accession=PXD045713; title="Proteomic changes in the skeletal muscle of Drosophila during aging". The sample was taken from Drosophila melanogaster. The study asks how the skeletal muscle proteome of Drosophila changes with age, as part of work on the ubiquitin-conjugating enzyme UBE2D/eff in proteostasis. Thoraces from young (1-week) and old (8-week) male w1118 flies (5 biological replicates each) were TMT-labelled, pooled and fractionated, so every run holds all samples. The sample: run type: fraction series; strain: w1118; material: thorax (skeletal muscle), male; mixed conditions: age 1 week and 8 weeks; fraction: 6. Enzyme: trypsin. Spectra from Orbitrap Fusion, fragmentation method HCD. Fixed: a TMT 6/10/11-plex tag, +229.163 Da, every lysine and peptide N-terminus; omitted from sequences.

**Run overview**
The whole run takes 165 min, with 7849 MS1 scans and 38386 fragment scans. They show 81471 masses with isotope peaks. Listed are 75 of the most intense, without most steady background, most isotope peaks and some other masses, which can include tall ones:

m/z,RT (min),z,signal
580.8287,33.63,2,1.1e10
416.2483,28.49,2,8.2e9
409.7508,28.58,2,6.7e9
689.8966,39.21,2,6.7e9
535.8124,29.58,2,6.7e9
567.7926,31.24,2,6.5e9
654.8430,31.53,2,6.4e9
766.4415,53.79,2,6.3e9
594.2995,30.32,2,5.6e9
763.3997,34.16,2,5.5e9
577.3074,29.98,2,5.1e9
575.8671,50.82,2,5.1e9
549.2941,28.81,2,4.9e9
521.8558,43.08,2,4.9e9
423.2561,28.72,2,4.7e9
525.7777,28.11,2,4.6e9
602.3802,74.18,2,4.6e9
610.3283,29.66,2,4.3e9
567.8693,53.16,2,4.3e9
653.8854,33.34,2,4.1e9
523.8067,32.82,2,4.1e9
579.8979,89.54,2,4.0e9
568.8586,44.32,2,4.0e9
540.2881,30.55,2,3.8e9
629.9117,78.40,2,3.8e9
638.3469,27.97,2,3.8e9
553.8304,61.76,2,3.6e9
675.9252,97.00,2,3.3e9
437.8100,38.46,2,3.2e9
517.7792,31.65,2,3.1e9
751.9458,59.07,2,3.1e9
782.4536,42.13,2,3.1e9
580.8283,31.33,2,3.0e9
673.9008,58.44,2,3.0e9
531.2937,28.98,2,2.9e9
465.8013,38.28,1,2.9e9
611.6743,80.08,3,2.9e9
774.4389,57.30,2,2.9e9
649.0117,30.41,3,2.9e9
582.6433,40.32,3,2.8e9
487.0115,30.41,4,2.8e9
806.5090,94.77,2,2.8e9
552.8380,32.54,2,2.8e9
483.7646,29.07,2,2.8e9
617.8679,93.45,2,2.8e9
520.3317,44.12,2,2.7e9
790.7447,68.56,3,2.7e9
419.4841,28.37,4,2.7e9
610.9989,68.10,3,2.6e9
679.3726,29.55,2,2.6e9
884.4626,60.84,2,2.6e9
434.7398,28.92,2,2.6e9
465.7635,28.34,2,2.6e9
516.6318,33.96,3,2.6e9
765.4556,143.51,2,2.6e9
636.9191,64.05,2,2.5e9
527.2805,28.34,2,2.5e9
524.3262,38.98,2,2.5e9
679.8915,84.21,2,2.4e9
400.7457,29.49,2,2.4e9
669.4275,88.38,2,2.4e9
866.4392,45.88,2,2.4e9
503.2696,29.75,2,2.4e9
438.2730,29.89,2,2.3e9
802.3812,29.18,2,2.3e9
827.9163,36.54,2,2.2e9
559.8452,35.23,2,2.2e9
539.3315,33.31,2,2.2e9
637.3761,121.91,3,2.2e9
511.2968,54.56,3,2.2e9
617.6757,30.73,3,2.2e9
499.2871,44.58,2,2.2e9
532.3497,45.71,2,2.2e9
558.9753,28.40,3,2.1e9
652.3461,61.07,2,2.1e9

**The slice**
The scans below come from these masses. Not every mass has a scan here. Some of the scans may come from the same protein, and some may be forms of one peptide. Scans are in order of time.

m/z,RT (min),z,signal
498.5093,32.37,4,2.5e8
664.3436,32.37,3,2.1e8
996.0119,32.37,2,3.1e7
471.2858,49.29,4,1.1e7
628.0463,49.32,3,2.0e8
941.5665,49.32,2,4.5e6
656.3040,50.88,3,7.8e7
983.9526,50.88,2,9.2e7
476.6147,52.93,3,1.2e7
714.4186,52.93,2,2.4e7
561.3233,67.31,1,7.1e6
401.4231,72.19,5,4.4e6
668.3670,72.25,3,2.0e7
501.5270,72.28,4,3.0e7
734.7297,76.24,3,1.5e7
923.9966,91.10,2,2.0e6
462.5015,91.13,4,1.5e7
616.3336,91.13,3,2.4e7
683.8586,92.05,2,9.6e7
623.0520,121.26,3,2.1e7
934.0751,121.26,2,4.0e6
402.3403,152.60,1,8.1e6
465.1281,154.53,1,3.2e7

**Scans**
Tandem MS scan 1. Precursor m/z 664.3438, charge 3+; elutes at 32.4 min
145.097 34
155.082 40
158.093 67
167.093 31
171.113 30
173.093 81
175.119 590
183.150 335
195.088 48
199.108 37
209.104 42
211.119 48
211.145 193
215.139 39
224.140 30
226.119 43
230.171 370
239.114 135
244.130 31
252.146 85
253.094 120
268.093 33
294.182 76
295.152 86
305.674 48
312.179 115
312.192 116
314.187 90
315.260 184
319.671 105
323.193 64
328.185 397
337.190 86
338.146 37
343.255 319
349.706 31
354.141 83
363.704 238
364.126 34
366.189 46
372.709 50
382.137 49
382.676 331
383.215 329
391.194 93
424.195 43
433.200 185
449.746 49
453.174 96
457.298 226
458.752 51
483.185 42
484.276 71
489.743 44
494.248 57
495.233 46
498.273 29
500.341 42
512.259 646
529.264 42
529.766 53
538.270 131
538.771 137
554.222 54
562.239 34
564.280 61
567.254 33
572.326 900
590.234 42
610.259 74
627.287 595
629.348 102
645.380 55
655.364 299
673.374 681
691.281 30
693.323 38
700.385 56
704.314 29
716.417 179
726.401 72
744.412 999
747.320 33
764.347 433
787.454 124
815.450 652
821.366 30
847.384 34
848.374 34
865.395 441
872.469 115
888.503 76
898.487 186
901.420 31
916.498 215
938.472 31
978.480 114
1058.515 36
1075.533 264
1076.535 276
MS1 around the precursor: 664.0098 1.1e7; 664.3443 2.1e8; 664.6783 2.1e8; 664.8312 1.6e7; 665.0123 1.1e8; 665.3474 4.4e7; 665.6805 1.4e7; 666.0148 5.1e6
Best hit: INDTAATPLTHDEAHR
Confidence: 0.99
Annotation:
* 145.10 = int(TA-CO)
* 155.08 = int(TA-H2O)
* 158.09 = y1-NH3
* 171.11 = int(TP-CO)
* 173.09 = int(TA)
* 175.12 = y1
* 183.15 = int(PL-CO)
* 199.11 = int(TP)
* 209.10 = int(AH)
* 211.12 = int(TH-CO)
* 211.15 = int(PL)
* 215.14 = int(LT)
* 226.12 = int(TAA-H2O)
* 230.17 = intact tag
* 239.11 = int(TH)
* 244.13 = int(TAA)
* 253.09 = int(HD)
* 294.18 = int(TPL-H2O)
* 295.15 = y2-NH3
* 312.18 = y2
* 312.19 = int(TPL)
* 315.26 = a1
* 338.15 = int(EAH)
* 343.26 = b1
* 354.14 = int(THD)
* 364.13 = int(HDE-H2O)
* 366.19 = y3-NH3
* 382.14 = int(HDE)
* 382.68 = y6++
* 383.22 = y3
* 424.20 = y7-H2O++
* 433.20 = y7++
* 453.17 = int(HDEA)
* 457.30 = b2
* 483.19 = int(THDE)
* 489.74 = y8++
* 494.25 = y4-H2O
* 495.23 = y4-NH3
* 512.26 = y4
* 529.26 = y9-H2O++
* 529.77 = y9-H2O++ M+1
* 538.27 = y9++
* 538.77 = y9++ M+1
* 564.28 = int(PLTHD)
* 572.33 = b3
* 610.26 = y5-NH3
* 627.29 = y5
* 645.38 = a4
* 655.36 = b4-H2O
* 673.37 = b4
* 693.32 = int(PLTHDE)
* 716.42 = a5
* 726.40 = b5-H2O
* 744.41 = b5
* 747.32 = y6-NH3
* 764.35 = y6
* 787.45 = a6
* 815.45 = b6
* 847.38 = y7-H2O
* 848.37 = y7-NH3
* 865.40 = y7
* 888.50 = a7
* 898.49 = b7-H2O
* 916.50 = b7
* 978.48 = y8
* 1075.53 = y9
* 1076.54 = y9 M+1

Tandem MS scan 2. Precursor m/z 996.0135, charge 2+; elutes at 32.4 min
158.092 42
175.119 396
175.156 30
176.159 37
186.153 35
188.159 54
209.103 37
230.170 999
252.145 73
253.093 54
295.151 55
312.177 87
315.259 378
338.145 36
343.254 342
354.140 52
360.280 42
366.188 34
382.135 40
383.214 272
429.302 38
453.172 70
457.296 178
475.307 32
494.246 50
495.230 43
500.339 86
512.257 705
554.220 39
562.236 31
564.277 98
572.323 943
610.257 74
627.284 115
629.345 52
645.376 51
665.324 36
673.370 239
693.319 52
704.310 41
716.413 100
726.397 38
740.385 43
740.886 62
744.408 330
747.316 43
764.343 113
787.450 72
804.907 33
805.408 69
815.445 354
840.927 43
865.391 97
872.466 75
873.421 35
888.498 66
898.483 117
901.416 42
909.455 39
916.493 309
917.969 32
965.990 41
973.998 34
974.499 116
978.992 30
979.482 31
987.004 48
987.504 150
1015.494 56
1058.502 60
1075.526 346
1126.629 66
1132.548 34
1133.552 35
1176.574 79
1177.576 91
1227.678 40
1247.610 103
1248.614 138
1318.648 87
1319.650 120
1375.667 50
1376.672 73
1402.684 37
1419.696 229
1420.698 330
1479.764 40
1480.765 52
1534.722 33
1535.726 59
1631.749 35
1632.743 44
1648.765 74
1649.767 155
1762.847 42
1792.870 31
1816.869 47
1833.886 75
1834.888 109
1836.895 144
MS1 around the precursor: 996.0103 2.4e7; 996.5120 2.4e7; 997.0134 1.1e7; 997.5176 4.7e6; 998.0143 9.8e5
The same neutral mass as scan 1, in a different charge state and at about the same time. Recurring here: that scan's y1, y2, y3, y4, y5, y6, y7 and y9.
Best hit: INDTAATPLTHDEAHR
Confidence: 0.99
Annotation:
* 158.09 = y1-NH3
* 175.12 = y1
* 209.10 = int(AH)
* 230.17 = intact tag
* 253.09 = int(HD)
* 295.15 = y2-NH3
* 312.18 = y2
* 315.26 = a1
* 338.15 = int(EAH)
* 343.25 = b1
* 354.14 = int(THD)
* 366.19 = y3-NH3
* 382.14 = int(HDE)
* 383.21 = y3
* 429.30 = a2
* 453.17 = int(HDEA)
* 457.30 = b2
* 494.25 = y4-H2O
* 495.23 = y4-NH3
* 512.26 = y4
* 564.28 = int(PLTHD)
* 572.32 = b3
* 610.26 = y5-NH3
* 627.28 = y5
* 645.38 = a4
* 673.37 = b4
* 693.32 = int(PLTHDE)
* 716.41 = a5
* 726.40 = b5-H2O
* 740.39 = b12++
* 740.89 = b12++ M+1
* 744.41 = b5
* 747.32 = y6-NH3
* 764.34 = y6
* 787.45 = a6
* 804.91 = b13++
* 815.45 = b6
* 865.39 = y7
* 888.50 = a7
* 898.48 = b7-H2O
* 916.49 = b7
* 987.00 = precursor-H2O++
* 987.50 = precursor-NH3++
* 1058.50 = y9-NH3
* 1075.53 = y9
* 1126.63 = b9
* 1176.57 = y10
* 1177.58 = y10 M+1
* 1227.68 = b10
* 1247.61 = y11
* 1248.61 = y11 M+1
* 1318.65 = y12
* 1319.65 = y12 M+1
* 1419.70 = y13
* 1420.70 = y13 M+1
* 1479.76 = b12
* 1480.77 = b12 M+1
* 1534.72 = y14
* 1535.73 = y14 M+1
* 1631.75 = y15-NH3
* 1632.74 = y15-NH3 M+1
* 1648.77 = y15

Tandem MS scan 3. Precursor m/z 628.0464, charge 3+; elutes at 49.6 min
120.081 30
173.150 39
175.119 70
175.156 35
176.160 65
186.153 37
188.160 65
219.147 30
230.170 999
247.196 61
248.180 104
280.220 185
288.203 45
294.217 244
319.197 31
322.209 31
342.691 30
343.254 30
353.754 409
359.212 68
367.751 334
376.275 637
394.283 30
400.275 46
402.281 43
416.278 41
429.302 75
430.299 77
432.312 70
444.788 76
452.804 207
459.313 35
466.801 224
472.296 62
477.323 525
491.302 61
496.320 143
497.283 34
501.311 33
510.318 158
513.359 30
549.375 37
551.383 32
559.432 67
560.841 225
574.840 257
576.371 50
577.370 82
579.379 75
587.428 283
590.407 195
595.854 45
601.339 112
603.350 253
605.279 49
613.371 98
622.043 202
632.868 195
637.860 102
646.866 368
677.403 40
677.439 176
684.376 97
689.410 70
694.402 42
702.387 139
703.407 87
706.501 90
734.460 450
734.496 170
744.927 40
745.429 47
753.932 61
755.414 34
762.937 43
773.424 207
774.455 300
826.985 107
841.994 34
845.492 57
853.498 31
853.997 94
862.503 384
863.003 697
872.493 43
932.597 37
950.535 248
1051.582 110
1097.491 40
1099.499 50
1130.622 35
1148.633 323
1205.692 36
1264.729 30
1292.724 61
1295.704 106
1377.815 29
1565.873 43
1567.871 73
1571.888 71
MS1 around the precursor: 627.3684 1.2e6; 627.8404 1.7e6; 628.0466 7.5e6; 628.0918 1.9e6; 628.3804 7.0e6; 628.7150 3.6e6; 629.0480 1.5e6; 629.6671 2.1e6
Best hit: KFPTSEGSLTK
Confidence: 0.99
Annotation:
* 120.08 = imm(F)
* 230.17 = intact tag
* 294.22 = b1++
* 367.75 = b2++
* 376.28 = y1
* 416.28 = b3++
* 459.31 = y2-H2O
* 466.80 = b4++
* 477.32 = y2
* 501.31 = b5-H2O++
* 510.32 = b5++
* 559.43 = a1
* 574.84 = b6++
* 587.43 = b1
* 590.41 = y3
* 603.35 = b7++
* 622.04 = precursor-H2O+++
* 637.86 = b8-H2O++
* 646.87 = b8++
* 677.44 = y4
* 694.40 = b9-H2O++
* 703.41 = b9++
* 706.50 = a2
* 734.46 = y5
* 734.50 = b2
* 744.93 = b10-H2O++
* 745.43 = b10-H2O++ M+1
* 753.93 = b10++
* 845.49 = y6-H2O
* 932.60 = b4
* 950.54 = y7
* 1051.58 = y8
* 1130.62 = y9-H2O
* 1148.63 = y9
* 1205.69 = b7
* 1264.73 = a8
* 1292.72 = b8
* 1295.70 = y10

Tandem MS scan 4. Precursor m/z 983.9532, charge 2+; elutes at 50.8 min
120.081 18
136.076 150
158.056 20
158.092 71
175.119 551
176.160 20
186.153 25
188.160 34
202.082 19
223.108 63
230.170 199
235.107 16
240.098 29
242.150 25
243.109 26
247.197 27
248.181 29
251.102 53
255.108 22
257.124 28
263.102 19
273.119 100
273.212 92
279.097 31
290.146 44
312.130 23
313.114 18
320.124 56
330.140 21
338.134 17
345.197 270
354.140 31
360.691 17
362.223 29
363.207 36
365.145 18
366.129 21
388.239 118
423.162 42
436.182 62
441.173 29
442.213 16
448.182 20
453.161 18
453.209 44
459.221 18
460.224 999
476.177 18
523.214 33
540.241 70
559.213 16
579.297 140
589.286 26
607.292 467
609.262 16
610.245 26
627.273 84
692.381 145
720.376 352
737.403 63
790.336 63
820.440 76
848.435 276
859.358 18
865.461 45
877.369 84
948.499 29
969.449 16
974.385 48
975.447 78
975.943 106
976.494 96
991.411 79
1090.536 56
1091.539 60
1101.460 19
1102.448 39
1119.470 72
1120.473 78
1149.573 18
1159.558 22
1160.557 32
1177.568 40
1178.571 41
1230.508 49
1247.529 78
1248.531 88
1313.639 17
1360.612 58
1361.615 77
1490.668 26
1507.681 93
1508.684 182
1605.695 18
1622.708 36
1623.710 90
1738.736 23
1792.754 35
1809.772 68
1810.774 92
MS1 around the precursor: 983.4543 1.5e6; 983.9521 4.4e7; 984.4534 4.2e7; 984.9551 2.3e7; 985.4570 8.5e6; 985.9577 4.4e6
Best hit: DDFLQQNSYSSYDR
Confidence: 0.99
Annotation:
* 120.08 = imm(F)
* 136.08 = imm(Y)
* 158.09 = y1-NH3
* 175.12 = y1
* 202.08 = int(NS)
* 223.11 = int(SY-CO)
* 230.17 = intact tag
* 235.11 = int(DF-CO)
* 242.15 = int(LQ)
* 243.11 = int(QN)
* 251.10 = int(SY)
* 257.12 = int(QQ)
* 263.10 = int(DF)
* 273.12 = y2-NH3
* 279.10 = int(YD)
* 290.15 = y2
* 312.13 = int(QNS-H2O)
* 320.12 = int(SYS-H2O)
* 330.14 = int(QNS)
* 338.13 = int(SYS)
* 345.20 = b1
* 365.15 = int(NSY)
* 366.13 = int(SYD)
* 436.18 = y3-NH3
* 442.21 = b2-H2O
* 453.16 = int(SSYD)
* 453.21 = y3
* 460.22 = b2
* 523.21 = y4-NH3
* 540.24 = y4
* 579.30 = a3
* 589.29 = b3-H2O
* 607.29 = b3
* 609.26 = y5-H2O
* 610.25 = y5-NH3
* 627.27 = y5
* 692.38 = a4
* 720.38 = b4
* 790.34 = y6
* 820.44 = a5
* 848.44 = b5
* 859.36 = y7-H2O
* 877.37 = y7
* 948.50 = a6
* 974.39 = y8-NH3
* 975.45 = precursor-NH3++
* 975.94 = precursor-NH3++ M+1
* 976.49 = b6
* 991.41 = y8
* 1090.54 = b7
* 1091.54 = b7 M+1
* 1101.46 = y9-H2O
* 1102.45 = y9-NH3
* 1119.47 = y9
* 1120.47 = y9 M+1
* 1149.57 = a8
* 1159.56 = b8-H2O
* 1177.57 = b8
* 1178.57 = b8 M+1
* 1230.51 = y10-NH3
* 1247.53 = y10
* 1248.53 = y10 M+1
* 1360.61 = y11
* 1361.62 = y11 M+1
* 1507.68 = y12
* 1605.70 = y13-NH3
* 1622.71 = y13

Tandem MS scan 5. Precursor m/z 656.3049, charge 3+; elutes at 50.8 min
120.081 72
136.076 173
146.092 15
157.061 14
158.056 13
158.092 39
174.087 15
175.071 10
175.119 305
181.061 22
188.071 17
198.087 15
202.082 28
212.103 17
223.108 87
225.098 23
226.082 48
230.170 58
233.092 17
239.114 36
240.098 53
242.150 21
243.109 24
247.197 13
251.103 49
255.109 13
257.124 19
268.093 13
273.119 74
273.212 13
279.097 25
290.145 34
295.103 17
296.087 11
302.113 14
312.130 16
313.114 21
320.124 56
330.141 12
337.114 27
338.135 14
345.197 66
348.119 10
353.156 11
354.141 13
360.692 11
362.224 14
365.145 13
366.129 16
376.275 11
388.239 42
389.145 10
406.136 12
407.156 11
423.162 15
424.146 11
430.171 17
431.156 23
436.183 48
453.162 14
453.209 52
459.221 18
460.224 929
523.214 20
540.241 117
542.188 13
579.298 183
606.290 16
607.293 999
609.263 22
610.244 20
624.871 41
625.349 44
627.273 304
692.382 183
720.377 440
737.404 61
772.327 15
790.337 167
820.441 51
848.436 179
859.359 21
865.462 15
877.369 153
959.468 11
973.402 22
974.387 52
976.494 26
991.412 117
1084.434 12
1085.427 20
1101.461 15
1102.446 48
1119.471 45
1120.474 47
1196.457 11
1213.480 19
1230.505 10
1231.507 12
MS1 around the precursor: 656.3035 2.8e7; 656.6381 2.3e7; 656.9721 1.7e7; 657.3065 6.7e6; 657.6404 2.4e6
Same neutral mass as scan 4, in a different charge state and at about the same time. Shared peaks include scan 4's y2, y3, y4, y5, y6, y7, y8 and y9.
Best hit: DDFLQQNSYSSYDR
Confidence: 0.99
Annotation:
* 120.08 = imm(F)
* 136.08 = imm(Y)
* 157.06 = int(SS-H2O)
* 158.09 = y1-NH3
* 174.09 = int(NS-CO)
* 175.07 = int(SS)
* 175.12 = y1
* 202.08 = int(NS)
* 223.11 = int(SY-CO)
* 230.17 = intact tag
* 233.09 = int(SY-H2O)
* 242.15 = int(LQ)
* 243.11 = int(QN)
* 251.10 = int(SY)
* 257.12 = int(QQ)
* 273.12 = y2-NH3
* 279.10 = int(YD)
* 290.15 = y2
* 312.13 = int(QNS-H2O)
* 320.12 = int(SYS-H2O)
* 330.14 = int(QNS)
* 338.14 = int(SYS)
* 345.20 = b1
* 348.12 = int(SYD-H2O)
* 365.15 = int(NSY)
* 366.13 = int(SYD)
* 436.18 = y3-NH3
* 453.16 = int(SSYD)
* 453.21 = y3
* 460.22 = b2
* 523.21 = y4-NH3
* 540.24 = y4
* 579.30 = a3
* 607.29 = b3
* 609.26 = y5-H2O
* 610.24 = y5-NH3
* 627.27 = y5
* 692.38 = a4
* 720.38 = b4
* 772.33 = y6-H2O
* 790.34 = y6
* 820.44 = a5
* 848.44 = b5
* 859.36 = y7-H2O
* 877.37 = y7
* 959.47 = b6-NH3
* 973.40 = y8-H2O
* 974.39 = y8-NH3
* 976.49 = b6
* 991.41 = y8
* 1101.46 = y9-H2O
* 1102.45 = y9-NH3
* 1119.47 = y9
* 1120.47 = y9 M+1
* 1230.51 = y10-NH3
* 1231.51 = y10-NH3 M+1

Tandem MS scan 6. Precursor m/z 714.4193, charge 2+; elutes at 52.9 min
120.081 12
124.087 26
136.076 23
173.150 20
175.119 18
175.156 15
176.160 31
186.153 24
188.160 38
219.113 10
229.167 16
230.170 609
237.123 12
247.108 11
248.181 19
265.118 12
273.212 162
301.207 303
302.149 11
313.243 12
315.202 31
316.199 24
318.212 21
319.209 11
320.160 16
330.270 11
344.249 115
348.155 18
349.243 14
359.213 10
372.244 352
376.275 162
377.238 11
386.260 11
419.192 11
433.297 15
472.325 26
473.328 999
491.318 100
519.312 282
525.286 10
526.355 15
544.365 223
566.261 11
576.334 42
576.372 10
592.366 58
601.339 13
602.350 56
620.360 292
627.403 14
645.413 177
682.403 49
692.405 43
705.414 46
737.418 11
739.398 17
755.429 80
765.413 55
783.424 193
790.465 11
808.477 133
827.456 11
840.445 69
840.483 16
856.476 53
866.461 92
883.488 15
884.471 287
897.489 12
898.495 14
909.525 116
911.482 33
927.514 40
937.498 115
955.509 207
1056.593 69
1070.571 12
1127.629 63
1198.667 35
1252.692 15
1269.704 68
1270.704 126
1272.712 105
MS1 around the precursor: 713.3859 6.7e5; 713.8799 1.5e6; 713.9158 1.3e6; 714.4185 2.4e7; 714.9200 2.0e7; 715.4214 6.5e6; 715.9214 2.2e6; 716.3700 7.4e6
Best hit: AAFTYTAPK
Confidence: 0.99
Annotation:
* 120.08 = imm(F)
* 136.08 = imm(Y)
* 219.11 = int(AF)
* 230.17 = intact tag
* 237.12 = int(TY-CO)
* 247.11 = int(TY-H2O)
* 265.12 = int(TY)
* 273.21 = a1
* 301.21 = b1
* 302.15 = int(AFT-H2O)
* 320.16 = int(AFT)
* 344.25 = a2
* 372.24 = b2
* 376.28 = y1
* 473.33 = y2
* 491.32 = a3
* 519.31 = b3
* 526.36 = y3-H2O
* 544.37 = y3
* 592.37 = a4
* 602.35 = b4-H2O
* 620.36 = b4
* 627.40 = y4-H2O
* 645.41 = y4
* 705.41 = precursor-H2O++
* 755.43 = a5
* 765.41 = b5-H2O
* 783.42 = b5
* 790.47 = y5-H2O
* 808.48 = y5
* 856.48 = a6
* 866.46 = b6-H2O
* 884.47 = b6
* 909.53 = y6
* 927.51 = a7
* 937.50 = b7-H2O
* 955.51 = b7
* 1056.59 = y7
* 1127.63 = y8

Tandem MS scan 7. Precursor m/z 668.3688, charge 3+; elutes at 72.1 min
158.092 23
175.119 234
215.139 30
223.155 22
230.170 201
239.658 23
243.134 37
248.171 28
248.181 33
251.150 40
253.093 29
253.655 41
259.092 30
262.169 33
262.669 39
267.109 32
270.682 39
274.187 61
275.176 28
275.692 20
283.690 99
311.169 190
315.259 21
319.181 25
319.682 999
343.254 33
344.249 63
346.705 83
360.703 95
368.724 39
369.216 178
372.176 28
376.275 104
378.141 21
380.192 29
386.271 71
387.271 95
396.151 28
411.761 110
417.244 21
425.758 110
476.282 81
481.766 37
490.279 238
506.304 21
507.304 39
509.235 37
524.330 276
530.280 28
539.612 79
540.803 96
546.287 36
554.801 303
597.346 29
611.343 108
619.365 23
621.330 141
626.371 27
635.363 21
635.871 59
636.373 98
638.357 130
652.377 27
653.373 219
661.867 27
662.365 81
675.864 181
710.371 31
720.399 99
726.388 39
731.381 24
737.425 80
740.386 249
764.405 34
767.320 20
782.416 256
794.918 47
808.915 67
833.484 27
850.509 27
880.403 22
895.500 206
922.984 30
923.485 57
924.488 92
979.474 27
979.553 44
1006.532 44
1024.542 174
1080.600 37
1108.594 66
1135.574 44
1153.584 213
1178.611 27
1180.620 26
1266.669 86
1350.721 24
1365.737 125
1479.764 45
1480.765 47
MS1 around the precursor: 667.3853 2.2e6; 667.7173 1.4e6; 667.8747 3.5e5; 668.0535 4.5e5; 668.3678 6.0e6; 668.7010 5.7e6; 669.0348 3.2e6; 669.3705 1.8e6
Best hit: RHDVIEELEEHLVR
Confidence: 0.99
Annotation:
* 158.09 = y1-NH3
* 175.12 = y1
* 215.14 = int(IE-CO)
* 223.16 = int(HL-CO)
* 230.17 = intact tag
* 243.13 = int(IE)
* 251.15 = int(HL)
* 253.09 = int(HD)
* 253.66 = b2-NH3++
* 259.09 = int(EE)
* 262.17 = b2++
* 262.67 = y4++
* 267.11 = int(EH)
* 274.19 = y2
* 311.17 = b3-NH3++
* 319.68 = b3++
* 360.70 = b4-NH3++
* 369.22 = b4++
* 372.18 = int(IEE)
* 378.14 = int(EEH-H2O)
* 380.19 = int(EHL)
* 386.27 = b1
* 387.27 = y3
* 396.15 = int(EEH)
* 417.24 = b5-NH3++
* 425.76 = b5++
* 481.77 = b6-NH3++
* 490.28 = b6++
* 506.30 = b2-NH3
* 507.30 = y4-NH3
* 509.24 = int(LEEH)
* 524.33 = y4
* 546.29 = b7-NH3++
* 554.80 = b7++
* 611.34 = b8++
* 621.33 = b3-NH3
* 635.36 = y5-H2O
* 638.36 = b3
* 653.37 = y5
* 662.37 = precursor-H2O+++
* 675.86 = b9++
* 720.40 = b4-NH3
* 731.38 = b10-H2O++
* 737.43 = b4
* 740.39 = b10++
* 764.41 = y6-H2O
* 782.42 = y6
* 808.92 = b11++
* 833.48 = b5-NH3
* 850.51 = b5
* 895.50 = y7
* 979.55 = b6
* 1006.53 = y8-H2O
* 1024.54 = y8
* 1080.60 = a7
* 1108.59 = b7
* 1135.57 = y9-H2O
* 1153.58 = y9
* 1266.67 = y10
* 1350.72 = b9
* 1365.74 = y11
* 1479.76 = b10
* 1480.77 = y12

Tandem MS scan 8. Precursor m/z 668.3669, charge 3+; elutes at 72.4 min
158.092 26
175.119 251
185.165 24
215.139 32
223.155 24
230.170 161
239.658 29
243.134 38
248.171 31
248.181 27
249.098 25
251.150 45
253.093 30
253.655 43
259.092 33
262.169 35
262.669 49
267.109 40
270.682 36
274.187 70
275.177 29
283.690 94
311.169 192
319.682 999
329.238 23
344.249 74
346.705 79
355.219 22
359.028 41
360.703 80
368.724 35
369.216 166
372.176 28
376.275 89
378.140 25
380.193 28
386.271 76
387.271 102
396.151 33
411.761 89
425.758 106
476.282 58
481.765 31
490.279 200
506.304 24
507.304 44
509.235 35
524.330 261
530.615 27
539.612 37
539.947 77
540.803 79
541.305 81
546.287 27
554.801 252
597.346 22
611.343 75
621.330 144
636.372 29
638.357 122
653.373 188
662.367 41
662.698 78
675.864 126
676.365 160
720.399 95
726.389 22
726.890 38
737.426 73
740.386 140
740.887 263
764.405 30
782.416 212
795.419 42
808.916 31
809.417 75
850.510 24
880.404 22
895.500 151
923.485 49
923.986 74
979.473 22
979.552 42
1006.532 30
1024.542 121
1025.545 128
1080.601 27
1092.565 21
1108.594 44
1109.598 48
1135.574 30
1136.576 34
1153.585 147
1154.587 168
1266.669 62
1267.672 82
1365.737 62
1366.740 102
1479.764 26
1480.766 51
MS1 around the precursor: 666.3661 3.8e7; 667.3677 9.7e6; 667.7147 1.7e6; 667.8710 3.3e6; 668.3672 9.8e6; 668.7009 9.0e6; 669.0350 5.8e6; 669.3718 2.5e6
Same precursor as scan 7 and at about the same time. Recurring here: scan 7's y5, y6, y7, y8, y9, y10, y11 and y12.
Best hit: RHDVIEELEEHLVR
Confidence: 0.99
Annotation:
* 158.09 = y1-NH3
* 175.12 = y1
* 215.14 = int(IE-CO)
* 223.16 = int(HL-CO)
* 230.17 = intact tag
* 243.13 = int(IE)
* 249.10 = int(EH-H2O)
* 251.15 = int(HL)
* 253.09 = int(HD)
* 253.66 = b2-NH3++
* 259.09 = int(EE)
* 262.17 = b2++
* 262.67 = y4++
* 267.11 = int(EH)
* 274.19 = y2
* 311.17 = b3-NH3++
* 319.68 = b3++
* 360.70 = b4-NH3++
* 369.22 = b4++
* 372.18 = int(IEE)
* 378.14 = int(EEH-H2O)
* 380.19 = int(EHL)
* 386.27 = b1
* 387.27 = y3
* 396.15 = int(EEH)
* 425.76 = b5++
* 481.77 = b6-NH3++
* 490.28 = b6++
* 506.30 = b2-NH3
* 507.30 = y4-NH3
* 509.24 = int(LEEH)
* 524.33 = y4
* 539.95 = y13+++
* 546.29 = b7-NH3++
* 554.80 = b7++
* 611.34 = b8++
* 621.33 = b3-NH3
* 638.36 = b3
* 653.37 = y5
* 662.37 = precursor-H2O+++
* 662.70 = precursor-NH3+++
* 675.86 = b9++
* 676.37 = b9++ M+1
* 720.40 = b4-NH3
* 737.43 = b4
* 740.39 = b10++
* 740.89 = y12++
* 764.41 = y6-H2O
* 782.42 = y6
* 808.92 = b11++
* 809.42 = y13++
* 850.51 = b5
* 895.50 = y7
* 979.55 = b6
* 1006.53 = y8-H2O
* 1024.54 = y8
* 1025.55 = y8 M+1
* 1080.60 = a7
* 1108.59 = b7
* 1109.60 = b7 M+1
* 1135.57 = y9-H2O
* 1136.58 = y9-H2O M+1
* 1153.59 = y9
* 1154.59 = y9 M+1
* 1266.67 = y10
* 1267.67 = y10 M+1
* 1365.74 = y11
* 1366.74 = y11 M+1
* 1479.76 = b10
* 1480.77 = y12

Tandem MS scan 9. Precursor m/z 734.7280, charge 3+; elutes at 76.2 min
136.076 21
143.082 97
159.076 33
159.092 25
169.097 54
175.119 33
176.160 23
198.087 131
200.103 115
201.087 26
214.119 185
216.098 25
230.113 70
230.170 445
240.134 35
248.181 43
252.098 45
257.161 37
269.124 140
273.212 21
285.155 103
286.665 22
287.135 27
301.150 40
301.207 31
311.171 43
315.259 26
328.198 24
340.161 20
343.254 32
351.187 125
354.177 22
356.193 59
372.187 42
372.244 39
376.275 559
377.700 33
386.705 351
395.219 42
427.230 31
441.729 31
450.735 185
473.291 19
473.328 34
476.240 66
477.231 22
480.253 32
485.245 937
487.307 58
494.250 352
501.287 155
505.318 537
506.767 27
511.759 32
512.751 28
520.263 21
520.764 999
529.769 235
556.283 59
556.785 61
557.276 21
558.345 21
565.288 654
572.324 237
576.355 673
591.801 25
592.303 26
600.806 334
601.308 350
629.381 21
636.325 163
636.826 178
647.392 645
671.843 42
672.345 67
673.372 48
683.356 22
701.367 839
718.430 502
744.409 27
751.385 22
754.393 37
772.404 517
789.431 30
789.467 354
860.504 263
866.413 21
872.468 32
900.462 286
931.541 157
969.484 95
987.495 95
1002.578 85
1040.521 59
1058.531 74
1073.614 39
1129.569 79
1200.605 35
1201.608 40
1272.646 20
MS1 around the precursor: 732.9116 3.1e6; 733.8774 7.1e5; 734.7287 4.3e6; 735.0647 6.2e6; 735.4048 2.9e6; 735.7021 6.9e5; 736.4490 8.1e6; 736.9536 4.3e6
Best hit: AAEAEAQSAAAAAAAAAAEK
Confidence: 0.99
Annotation:
* 143.08 = int(AA)
* 159.08 = int(SA)
* 198.09 = int(QS-H2O)
* 200.10 = int(AQ)
* 201.09 = int(AE)
* 214.12 = int(AAA)
* 216.10 = int(QS)
* 230.11 = int(SAA)
* 230.17 = intact tag
* 269.12 = int(AQS-H2O)
* 273.21 = a1
* 285.16 = int(AAAA)
* 287.14 = int(AQS)
* 301.15 = int(SAAA)
* 301.21 = b1
* 372.24 = b2
* 376.28 = y1
* 473.29 = a3
* 487.31 = y2-H2O
* 501.29 = b3
* 505.32 = y2
* 558.35 = y3-H2O
* 572.32 = b4
* 576.36 = y3
* 629.38 = y4-H2O
* 647.39 = y4
* 673.37 = a5
* 683.36 = b5-H2O
* 701.37 = b5
* 718.43 = y5
* 744.41 = a6
* 754.39 = b6-H2O
* 772.40 = b6
* 789.47 = y6
* 860.50 = y7
* 872.47 = a7
* 900.46 = b7
* 931.54 = y8
* 969.48 = b8-H2O
* 987.50 = b8
* 1002.58 = y9
* 1040.52 = b9-H2O
* 1058.53 = b9
* 1073.61 = y10
* 1129.57 = b10
* 1200.61 = b11
* 1201.61 = b11 M+1

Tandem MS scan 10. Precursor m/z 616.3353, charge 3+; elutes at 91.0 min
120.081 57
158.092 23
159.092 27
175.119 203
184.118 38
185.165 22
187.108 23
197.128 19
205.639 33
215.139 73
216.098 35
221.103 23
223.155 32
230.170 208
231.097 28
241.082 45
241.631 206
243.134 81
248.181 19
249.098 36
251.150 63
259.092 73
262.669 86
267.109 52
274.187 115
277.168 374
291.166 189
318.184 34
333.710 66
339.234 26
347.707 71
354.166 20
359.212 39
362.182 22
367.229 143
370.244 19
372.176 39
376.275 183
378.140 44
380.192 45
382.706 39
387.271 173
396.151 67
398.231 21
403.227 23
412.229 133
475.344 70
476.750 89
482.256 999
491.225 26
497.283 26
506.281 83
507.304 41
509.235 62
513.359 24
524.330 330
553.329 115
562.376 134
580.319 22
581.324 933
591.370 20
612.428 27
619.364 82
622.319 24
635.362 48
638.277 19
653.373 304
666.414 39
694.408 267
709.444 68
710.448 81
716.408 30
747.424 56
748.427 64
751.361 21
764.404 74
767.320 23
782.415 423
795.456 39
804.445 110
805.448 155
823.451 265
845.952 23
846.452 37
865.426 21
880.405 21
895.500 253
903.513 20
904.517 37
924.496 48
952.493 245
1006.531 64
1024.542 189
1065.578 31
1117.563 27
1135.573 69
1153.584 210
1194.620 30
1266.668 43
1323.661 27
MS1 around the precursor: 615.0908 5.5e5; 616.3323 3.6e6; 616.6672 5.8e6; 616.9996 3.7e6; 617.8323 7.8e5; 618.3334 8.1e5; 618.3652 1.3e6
Compared with scan 8, this peptide measures about 156.09 Da lighter. The peaks in common include that scan's y4, y4++, y5, y6, y7, y8, y9 and y10. Moved by the same mass, divided by the ion's charge: scan 8's b2++ to 184.12 (b1++ here), b3 to 482.26 (b2 here), b3++ to 241.63 (b2++ here), b4 to 581.32 (b3 here), b4++ to 291.17 (b3++ here).
Best hit: HDVIEELEEHLVR
Confidence: 0.99
Annotation:
* 158.09 = y1-NH3
* 175.12 = y1
* 184.12 = b1++
* 215.14 = int(IE-CO)
* 223.16 = int(HL-CO)
* 230.17 = intact tag
* 231.10 = int(EE-CO)
* 241.08 = int(EE-H2O)
* 241.63 = b2++
* 243.13 = int(IE)
* 249.10 = int(EH-H2O)
* 251.15 = int(HL)
* 259.09 = int(EE)
* 262.67 = y4++
* 267.11 = int(EH)
* 274.19 = y2
* 291.17 = b3++
* 318.18 = y5-H2O++
* 339.23 = a1
* 347.71 = b4++
* 354.17 = int(IEE-H2O)
* 362.18 = int(EHL-H2O)
* 367.23 = b1
* 370.24 = y3-NH3
* 372.18 = int(IEE)
* 378.14 = int(EEH-H2O)
* 380.19 = int(EHL)
* 382.71 = y6-H2O++
* 387.27 = y3
* 396.15 = int(EEH)
* 403.23 = b5-H2O++
* 412.23 = b5++
* 476.75 = b6++
* 482.26 = b2
* 507.30 = y4-NH3
* 509.24 = int(LEEH)
* 524.33 = y4
* 553.33 = a3
* 581.32 = b3
* 635.36 = y5-H2O
* 653.37 = y5
* 666.41 = a4
* 694.41 = b4
* 764.40 = y6-H2O
* 782.42 = y6
* 795.46 = a5
* 823.45 = b5
* 895.50 = y7
* 924.50 = a6
* 952.49 = b6
* 1006.53 = y8-H2O
* 1024.54 = y8
* 1065.58 = b7
* 1135.57 = y9-H2O
* 1153.58 = y9
* 1194.62 = b8
* 1266.67 = y10
* 1323.66 = b9

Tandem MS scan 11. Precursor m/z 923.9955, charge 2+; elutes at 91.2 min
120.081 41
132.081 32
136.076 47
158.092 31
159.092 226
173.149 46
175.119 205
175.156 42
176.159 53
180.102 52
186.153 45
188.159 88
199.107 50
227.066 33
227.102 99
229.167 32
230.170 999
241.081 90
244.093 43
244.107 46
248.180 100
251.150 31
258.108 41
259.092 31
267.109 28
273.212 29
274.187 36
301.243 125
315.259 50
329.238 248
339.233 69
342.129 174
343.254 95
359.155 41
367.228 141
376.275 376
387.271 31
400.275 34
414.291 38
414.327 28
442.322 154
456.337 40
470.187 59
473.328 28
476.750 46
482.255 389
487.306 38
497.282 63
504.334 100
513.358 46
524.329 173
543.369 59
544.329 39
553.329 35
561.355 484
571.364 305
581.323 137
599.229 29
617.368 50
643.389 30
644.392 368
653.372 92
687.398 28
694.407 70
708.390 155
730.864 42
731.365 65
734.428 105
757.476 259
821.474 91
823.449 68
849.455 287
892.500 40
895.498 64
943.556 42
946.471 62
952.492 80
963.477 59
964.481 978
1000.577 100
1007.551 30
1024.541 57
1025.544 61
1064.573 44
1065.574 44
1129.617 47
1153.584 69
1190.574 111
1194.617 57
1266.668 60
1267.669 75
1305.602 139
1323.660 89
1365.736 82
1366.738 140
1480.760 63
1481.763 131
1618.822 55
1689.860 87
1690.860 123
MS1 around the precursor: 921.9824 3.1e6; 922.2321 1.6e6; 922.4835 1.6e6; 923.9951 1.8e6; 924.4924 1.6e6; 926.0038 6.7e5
The same neutral mass as scan 10, in a different charge state and at about the same time. Recurring here: scan 10's y2, y3, y4, y5, y7, y8, y9 and y10.
Best hit: HDVIEELEEHLVR
Confidence: 0.99
Annotation:
* 158.09 = y1-NH3
* 175.12 = y1
* 230.17 = intact tag
* 274.19 = y2
* 339.23 = a1
* 367.23 = b1
* 387.27 = y3
* 476.75 = b6++
* 482.26 = b2
* 524.33 = y4
* 553.33 = a3
* 581.32 = b3
* 653.37 = y5
* 694.41 = b4
* 730.86 = b10++
* 731.37 = b10++ M+1
* 823.45 = b5
* 895.50 = y7
* 952.49 = b6
* 1024.54 = y8
* 1025.54 = y8 M+1
* 1065.57 = b7
* 1153.58 = y9
* 1194.62 = b8
* 1266.67 = y10
* 1267.67 = y10 M+1
* 1323.66 = b9
* 1365.74 = y11
* 1480.76 = y12

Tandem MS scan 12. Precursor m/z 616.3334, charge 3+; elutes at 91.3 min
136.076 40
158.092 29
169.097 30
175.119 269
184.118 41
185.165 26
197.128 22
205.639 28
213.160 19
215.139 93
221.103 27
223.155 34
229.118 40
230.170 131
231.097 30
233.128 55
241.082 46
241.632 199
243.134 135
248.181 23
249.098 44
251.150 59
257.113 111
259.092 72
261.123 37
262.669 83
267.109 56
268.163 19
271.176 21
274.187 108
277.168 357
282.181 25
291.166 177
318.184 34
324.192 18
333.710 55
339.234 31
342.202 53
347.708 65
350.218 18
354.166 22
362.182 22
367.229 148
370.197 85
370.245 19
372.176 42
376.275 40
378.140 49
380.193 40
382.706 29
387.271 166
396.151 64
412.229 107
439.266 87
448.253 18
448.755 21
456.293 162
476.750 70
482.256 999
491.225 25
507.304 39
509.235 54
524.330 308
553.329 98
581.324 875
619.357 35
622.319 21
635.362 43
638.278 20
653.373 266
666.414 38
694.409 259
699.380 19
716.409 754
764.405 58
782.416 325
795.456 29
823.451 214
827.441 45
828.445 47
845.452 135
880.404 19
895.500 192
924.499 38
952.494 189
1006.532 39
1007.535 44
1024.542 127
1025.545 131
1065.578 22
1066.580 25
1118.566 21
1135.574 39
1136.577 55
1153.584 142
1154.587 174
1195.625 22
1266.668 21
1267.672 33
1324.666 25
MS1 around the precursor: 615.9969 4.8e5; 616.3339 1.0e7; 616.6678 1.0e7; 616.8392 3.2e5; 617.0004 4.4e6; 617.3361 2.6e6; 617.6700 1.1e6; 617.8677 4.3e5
Same neutral mass as scan 11, in a different charge state and at about the same time. Recurring here: that scan's y2, y3, y4, y5, y7, y8, y9 and y10.
Best hit: HDVIEELEEHLVR
Confidence: 0.99
Annotation:
* 158.09 = y1-NH3
* 175.12 = y1
* 184.12 = b1++
* 185.17 = int(VI-CO)
* 213.16 = int(VI)
* 215.14 = int(IE-CO)
* 223.16 = int(HL-CO)
* 230.17 = intact tag
* 231.10 = int(EE-CO)
* 241.08 = int(EE-H2O)
* 241.63 = b2++
* 243.13 = int(IE)
* 249.10 = int(EH-H2O)
* 251.15 = int(HL)
* 259.09 = int(EE)
* 262.67 = y4++
* 267.11 = int(EH)
* 274.19 = y2
* 291.17 = b3++
* 318.18 = y5-H2O++
* 324.19 = int(VIE-H2O)
* 339.23 = a1
* 342.20 = int(VIE)
* 347.71 = b4++
* 350.22 = int(HLV)
* 354.17 = int(IEE-H2O)
* 362.18 = int(EHL-H2O)
* 367.23 = b1
* 370.25 = y3-NH3
* 372.18 = int(IEE)
* 378.14 = int(EEH-H2O)
* 380.19 = int(EHL)
* 382.71 = y6-H2O++
* 387.27 = y3
* 396.15 = int(EEH)
* 412.23 = b5++
* 448.25 = y7++
* 448.76 = y7++ M+1
* 476.75 = b6++
* 482.26 = b2
* 507.30 = y4-NH3
* 509.24 = int(LEEH)
* 524.33 = y4
* 553.33 = a3
* 581.32 = b3
* 635.36 = y5-H2O
* 653.37 = y5
* 666.41 = a4
* 694.41 = b4
* 764.41 = y6-H2O
* 782.42 = y6
* 795.46 = a5
* 823.45 = b5
* 895.50 = y7
* 924.50 = a6
* 952.49 = b6
* 1006.53 = y8-H2O
* 1007.54 = y8-H2O M+1
* 1024.54 = y8
* 1025.55 = y8 M+1
* 1065.58 = b7
* 1066.58 = b7 M+1
* 1135.57 = y9-H2O
* 1136.58 = y9-H2O M+1
* 1153.58 = y9
* 1154.59 = y9 M+1
* 1266.67 = y10

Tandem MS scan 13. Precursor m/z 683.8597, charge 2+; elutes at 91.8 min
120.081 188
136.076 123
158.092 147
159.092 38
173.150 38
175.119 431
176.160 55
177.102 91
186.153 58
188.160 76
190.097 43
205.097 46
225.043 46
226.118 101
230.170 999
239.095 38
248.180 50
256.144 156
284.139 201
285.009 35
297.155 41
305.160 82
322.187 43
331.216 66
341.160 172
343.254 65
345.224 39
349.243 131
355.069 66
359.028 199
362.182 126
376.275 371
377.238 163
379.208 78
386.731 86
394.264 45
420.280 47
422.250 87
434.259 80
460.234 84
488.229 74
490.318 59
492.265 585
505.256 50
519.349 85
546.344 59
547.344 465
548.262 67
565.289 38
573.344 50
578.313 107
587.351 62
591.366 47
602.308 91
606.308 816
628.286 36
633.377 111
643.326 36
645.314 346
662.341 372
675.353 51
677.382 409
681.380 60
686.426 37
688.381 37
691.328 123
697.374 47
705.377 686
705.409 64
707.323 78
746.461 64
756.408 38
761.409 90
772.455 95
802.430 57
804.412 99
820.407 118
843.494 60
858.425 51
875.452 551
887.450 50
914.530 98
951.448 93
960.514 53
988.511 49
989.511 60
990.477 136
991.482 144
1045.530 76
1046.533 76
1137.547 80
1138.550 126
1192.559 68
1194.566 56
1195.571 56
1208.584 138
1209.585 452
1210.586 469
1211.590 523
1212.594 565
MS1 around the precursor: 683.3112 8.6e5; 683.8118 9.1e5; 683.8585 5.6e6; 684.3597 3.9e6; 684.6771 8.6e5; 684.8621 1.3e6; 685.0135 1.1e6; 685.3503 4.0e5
Best hit: FDNVPWGFR
Confidence: 0.99
Annotation:
* 120.08 = imm(F)
* 158.09 = y1-NH3
* 159.09 = imm(W)
* 175.12 = y1
* 230.17 = intact tag
* 305.16 = y2-NH3
* 322.19 = y2
* 341.16 = int(PWG)
* 349.24 = a1
* 362.18 = y3-NH3
* 377.24 = b1
* 379.21 = y3
* 488.23 = int(PWGF)
* 492.27 = b2
* 548.26 = y4-NH3
* 565.29 = y4
* 578.31 = a3
* 606.31 = b3
* 645.31 = y5-NH3
* 662.34 = y5
* 677.38 = a4
* 705.38 = b4
* 761.41 = y6
* 802.43 = b5
* 858.43 = y7-NH3
* 875.45 = y7
* 960.51 = a6
* 988.51 = b6
* 989.51 = b6 M+1
* 990.48 = y8
* 991.48 = y8 M+1
* 1045.53 = b7
* 1046.53 = b7 M+1
Further peaks fit a co-eluting peptide: ESMGGIM[+15.9949]YQLSSM[+15.9949]K/3 at m/z 684.68, with y1 376.28, b5 691.33, y4 697.37, b6 804.41, b7 951.45

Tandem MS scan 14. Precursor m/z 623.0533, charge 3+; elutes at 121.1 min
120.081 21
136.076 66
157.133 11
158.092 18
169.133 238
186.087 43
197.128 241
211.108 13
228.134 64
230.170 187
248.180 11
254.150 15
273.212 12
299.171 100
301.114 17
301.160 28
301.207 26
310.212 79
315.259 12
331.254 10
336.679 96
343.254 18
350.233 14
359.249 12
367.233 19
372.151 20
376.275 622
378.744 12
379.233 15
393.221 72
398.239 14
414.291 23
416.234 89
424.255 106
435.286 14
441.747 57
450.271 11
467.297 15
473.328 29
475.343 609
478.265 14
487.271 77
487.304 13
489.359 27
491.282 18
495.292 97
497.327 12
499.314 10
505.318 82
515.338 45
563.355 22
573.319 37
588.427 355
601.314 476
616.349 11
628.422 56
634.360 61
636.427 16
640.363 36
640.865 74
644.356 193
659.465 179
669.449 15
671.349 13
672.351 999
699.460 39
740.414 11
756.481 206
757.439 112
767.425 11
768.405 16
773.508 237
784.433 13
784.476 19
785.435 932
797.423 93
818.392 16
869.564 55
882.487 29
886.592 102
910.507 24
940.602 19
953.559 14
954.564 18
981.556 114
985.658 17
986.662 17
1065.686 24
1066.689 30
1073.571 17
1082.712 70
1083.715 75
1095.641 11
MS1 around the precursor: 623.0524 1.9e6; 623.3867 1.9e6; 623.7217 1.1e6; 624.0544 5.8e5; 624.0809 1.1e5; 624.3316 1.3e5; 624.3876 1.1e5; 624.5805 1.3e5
Best hit: ADANALPVLNALVK
Confidence: 0.99
Annotation:
* 158.09 = int(AN-CO)
* 169.13 = int(PV-CO)
* 186.09 = int(AN)
* 197.13 = int(PV)
* 228.13 = int(LN)
* 230.17 = intact tag
* 273.21 = a1
* 299.17 = int(NAL)
* 301.11 = int(DAN)
* 301.21 = b1
* 310.21 = int(LPV)
* 359.25 = y1-NH3
* 372.15 = int(DANA)
* 376.28 = y1
* 378.74 = y5-NH3++
* 398.24 = int(VLNA)
* 416.23 = b2
* 424.26 = int(PVLN)
* 435.29 = y6-NH3++
* 475.34 = y2
* 487.27 = b3
* 495.29 = int(PVLNA)
* 573.32 = a4
* 588.43 = y3
* 601.31 = b4
* 644.36 = a5
* 659.47 = y4
* 672.35 = b5
* 756.48 = y5-NH3
* 757.44 = a6
* 767.43 = b6-H2O
* 768.41 = b6-NH3
* 773.51 = y5
* 785.44 = b6
* 869.56 = y6-NH3
* 882.49 = b7
* 886.59 = y6
* 953.56 = a8
* 954.56 = a8 M+1
* 981.56 = b8
* 985.66 = y7
* 986.66 = y7 M+1
* 1065.69 = y8-NH3
* 1066.69 = y8-NH3 M+1
* 1082.71 = y8
* 1083.72 = y8 M+1

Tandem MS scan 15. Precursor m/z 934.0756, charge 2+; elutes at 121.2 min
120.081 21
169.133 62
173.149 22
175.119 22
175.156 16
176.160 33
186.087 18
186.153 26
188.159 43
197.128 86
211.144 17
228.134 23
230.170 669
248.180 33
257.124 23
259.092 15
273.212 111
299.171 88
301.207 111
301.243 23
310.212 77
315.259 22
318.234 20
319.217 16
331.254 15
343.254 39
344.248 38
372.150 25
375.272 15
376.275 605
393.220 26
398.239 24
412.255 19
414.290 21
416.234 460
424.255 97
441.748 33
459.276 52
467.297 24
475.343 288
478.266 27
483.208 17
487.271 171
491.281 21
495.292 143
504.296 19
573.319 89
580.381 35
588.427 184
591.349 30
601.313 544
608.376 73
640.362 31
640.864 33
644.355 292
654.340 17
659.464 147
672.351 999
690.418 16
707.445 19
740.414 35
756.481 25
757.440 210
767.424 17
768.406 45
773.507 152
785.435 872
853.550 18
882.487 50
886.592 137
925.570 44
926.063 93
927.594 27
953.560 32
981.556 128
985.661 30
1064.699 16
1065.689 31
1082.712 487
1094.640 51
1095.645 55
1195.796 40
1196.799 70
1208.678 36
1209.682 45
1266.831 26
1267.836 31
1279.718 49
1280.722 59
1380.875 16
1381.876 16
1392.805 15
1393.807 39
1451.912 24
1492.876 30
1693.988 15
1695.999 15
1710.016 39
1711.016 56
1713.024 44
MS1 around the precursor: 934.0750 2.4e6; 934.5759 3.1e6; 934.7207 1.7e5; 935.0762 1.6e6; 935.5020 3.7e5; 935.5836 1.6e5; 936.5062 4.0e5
Same neutral mass as scan 14, in a different charge state and at about the same time. The peaks in common include that scan's y1, y2, y3, y4, y5, y6, y7 and y8.
Best hit: ADANALPVLNALVK
Confidence: 0.99
Annotation:
* 169.13 = int(PV-CO)
* 186.09 = int(AN)
* 197.13 = int(PV)
* 211.14 = int(LP)
* 228.13 = int(LN)
* 230.17 = intact tag
* 257.12 = int(ANA)
* 273.21 = a1
* 299.17 = int(NAL)
* 301.21 = b1
* 310.21 = int(LPV)
* 372.15 = int(DANA)
* 376.28 = y1
* 398.24 = int(VLNA)
* 412.26 = int(LNAL)
* 416.23 = b2
* 424.26 = int(PVLN)
* 459.28 = a3
* 475.34 = y2
* 487.27 = b3
* 495.29 = int(PVLNA)
* 573.32 = a4
* 588.43 = y3
* 601.31 = b4
* 608.38 = int(PVLNAL)
* 644.36 = a5
* 654.34 = b5-H2O
* 659.46 = y4
* 672.35 = b5
* 756.48 = y5-NH3
* 757.44 = a6
* 767.42 = b6-H2O
* 768.41 = b6-NH3
* 773.51 = y5
* 785.44 = b6
* 882.49 = b7
* 886.59 = y6
* 953.56 = a8
* 981.56 = b8
* 985.66 = y7
* 1065.69 = y8-NH3
* 1082.71 = y8
* 1094.64 = b9
* 1095.65 = b9 M+1
* 1195.80 = y9
* 1208.68 = b10
* 1209.68 = b10 M+1
* 1266.83 = y10
* 1267.84 = y10 M+1
* 1279.72 = b11
* 1280.72 = b11 M+1
* 1380.88 = y11
* 1381.88 = y11 M+1
* 1392.81 = b12
* 1451.91 = y12

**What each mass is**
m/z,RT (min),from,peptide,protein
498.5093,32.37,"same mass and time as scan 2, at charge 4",INDTAATPLTHDEAHR,Zasp67
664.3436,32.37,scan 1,INDTAATPLTHDEAHR,Zasp67
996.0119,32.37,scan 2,INDTAATPLTHDEAHR,Zasp67
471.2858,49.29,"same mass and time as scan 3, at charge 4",KFPTSEGSLTK,Zasp67
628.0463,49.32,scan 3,KFPTSEGSLTK,Zasp67
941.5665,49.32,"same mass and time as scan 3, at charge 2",KFPTSEGSLTK,Zasp67
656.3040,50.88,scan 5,DDFLQQNSYSSYDR,Vha68-2
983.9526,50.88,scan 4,DDFLQQNSYSSYDR,Vha68-2
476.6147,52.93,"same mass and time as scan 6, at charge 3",AAFTYTAPK,MetRS
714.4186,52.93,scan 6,AAFTYTAPK,MetRS
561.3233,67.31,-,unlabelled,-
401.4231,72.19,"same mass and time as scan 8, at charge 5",RHDVIEELEEHLVR,Zasp67
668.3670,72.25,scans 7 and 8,RHDVIEELEEHLVR,Zasp67
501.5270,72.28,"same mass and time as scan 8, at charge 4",RHDVIEELEEHLVR,Zasp67
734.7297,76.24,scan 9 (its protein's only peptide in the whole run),AAEAEAQSAAAAAAAAAAEK,eIF5B (rests on one peptide)
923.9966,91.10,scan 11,HDVIEELEEHLVR,Zasp67
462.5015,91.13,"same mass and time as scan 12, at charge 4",HDVIEELEEHLVR,Zasp67
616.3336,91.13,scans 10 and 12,HDVIEELEEHLVR,Zasp67
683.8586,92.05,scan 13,FDNVPWGFR,Zasp67
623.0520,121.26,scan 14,ADANALPVLNALVK,MetRS
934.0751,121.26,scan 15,ADANALPVLNALVK,MetRS
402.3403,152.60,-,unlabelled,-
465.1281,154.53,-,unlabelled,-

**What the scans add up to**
- Scans 1, 2, 3, 7, 8, 10, 11, 12 and 13: 5 peptides of Z band alternatively spliced PDZ-motif protein 67, isoform G (Zasp67, Q9VT49). These scans cover residues 10-18, 54-69, 96-106 and 603-616 of its 730 residues.
- Scans 6, 14 and 15: 2 peptides of Methionine--tRNA ligase, cytoplasmic (MetRS, A1ZBE9). These scans cover residues 98-111 and 231-239 of its 1022 residues.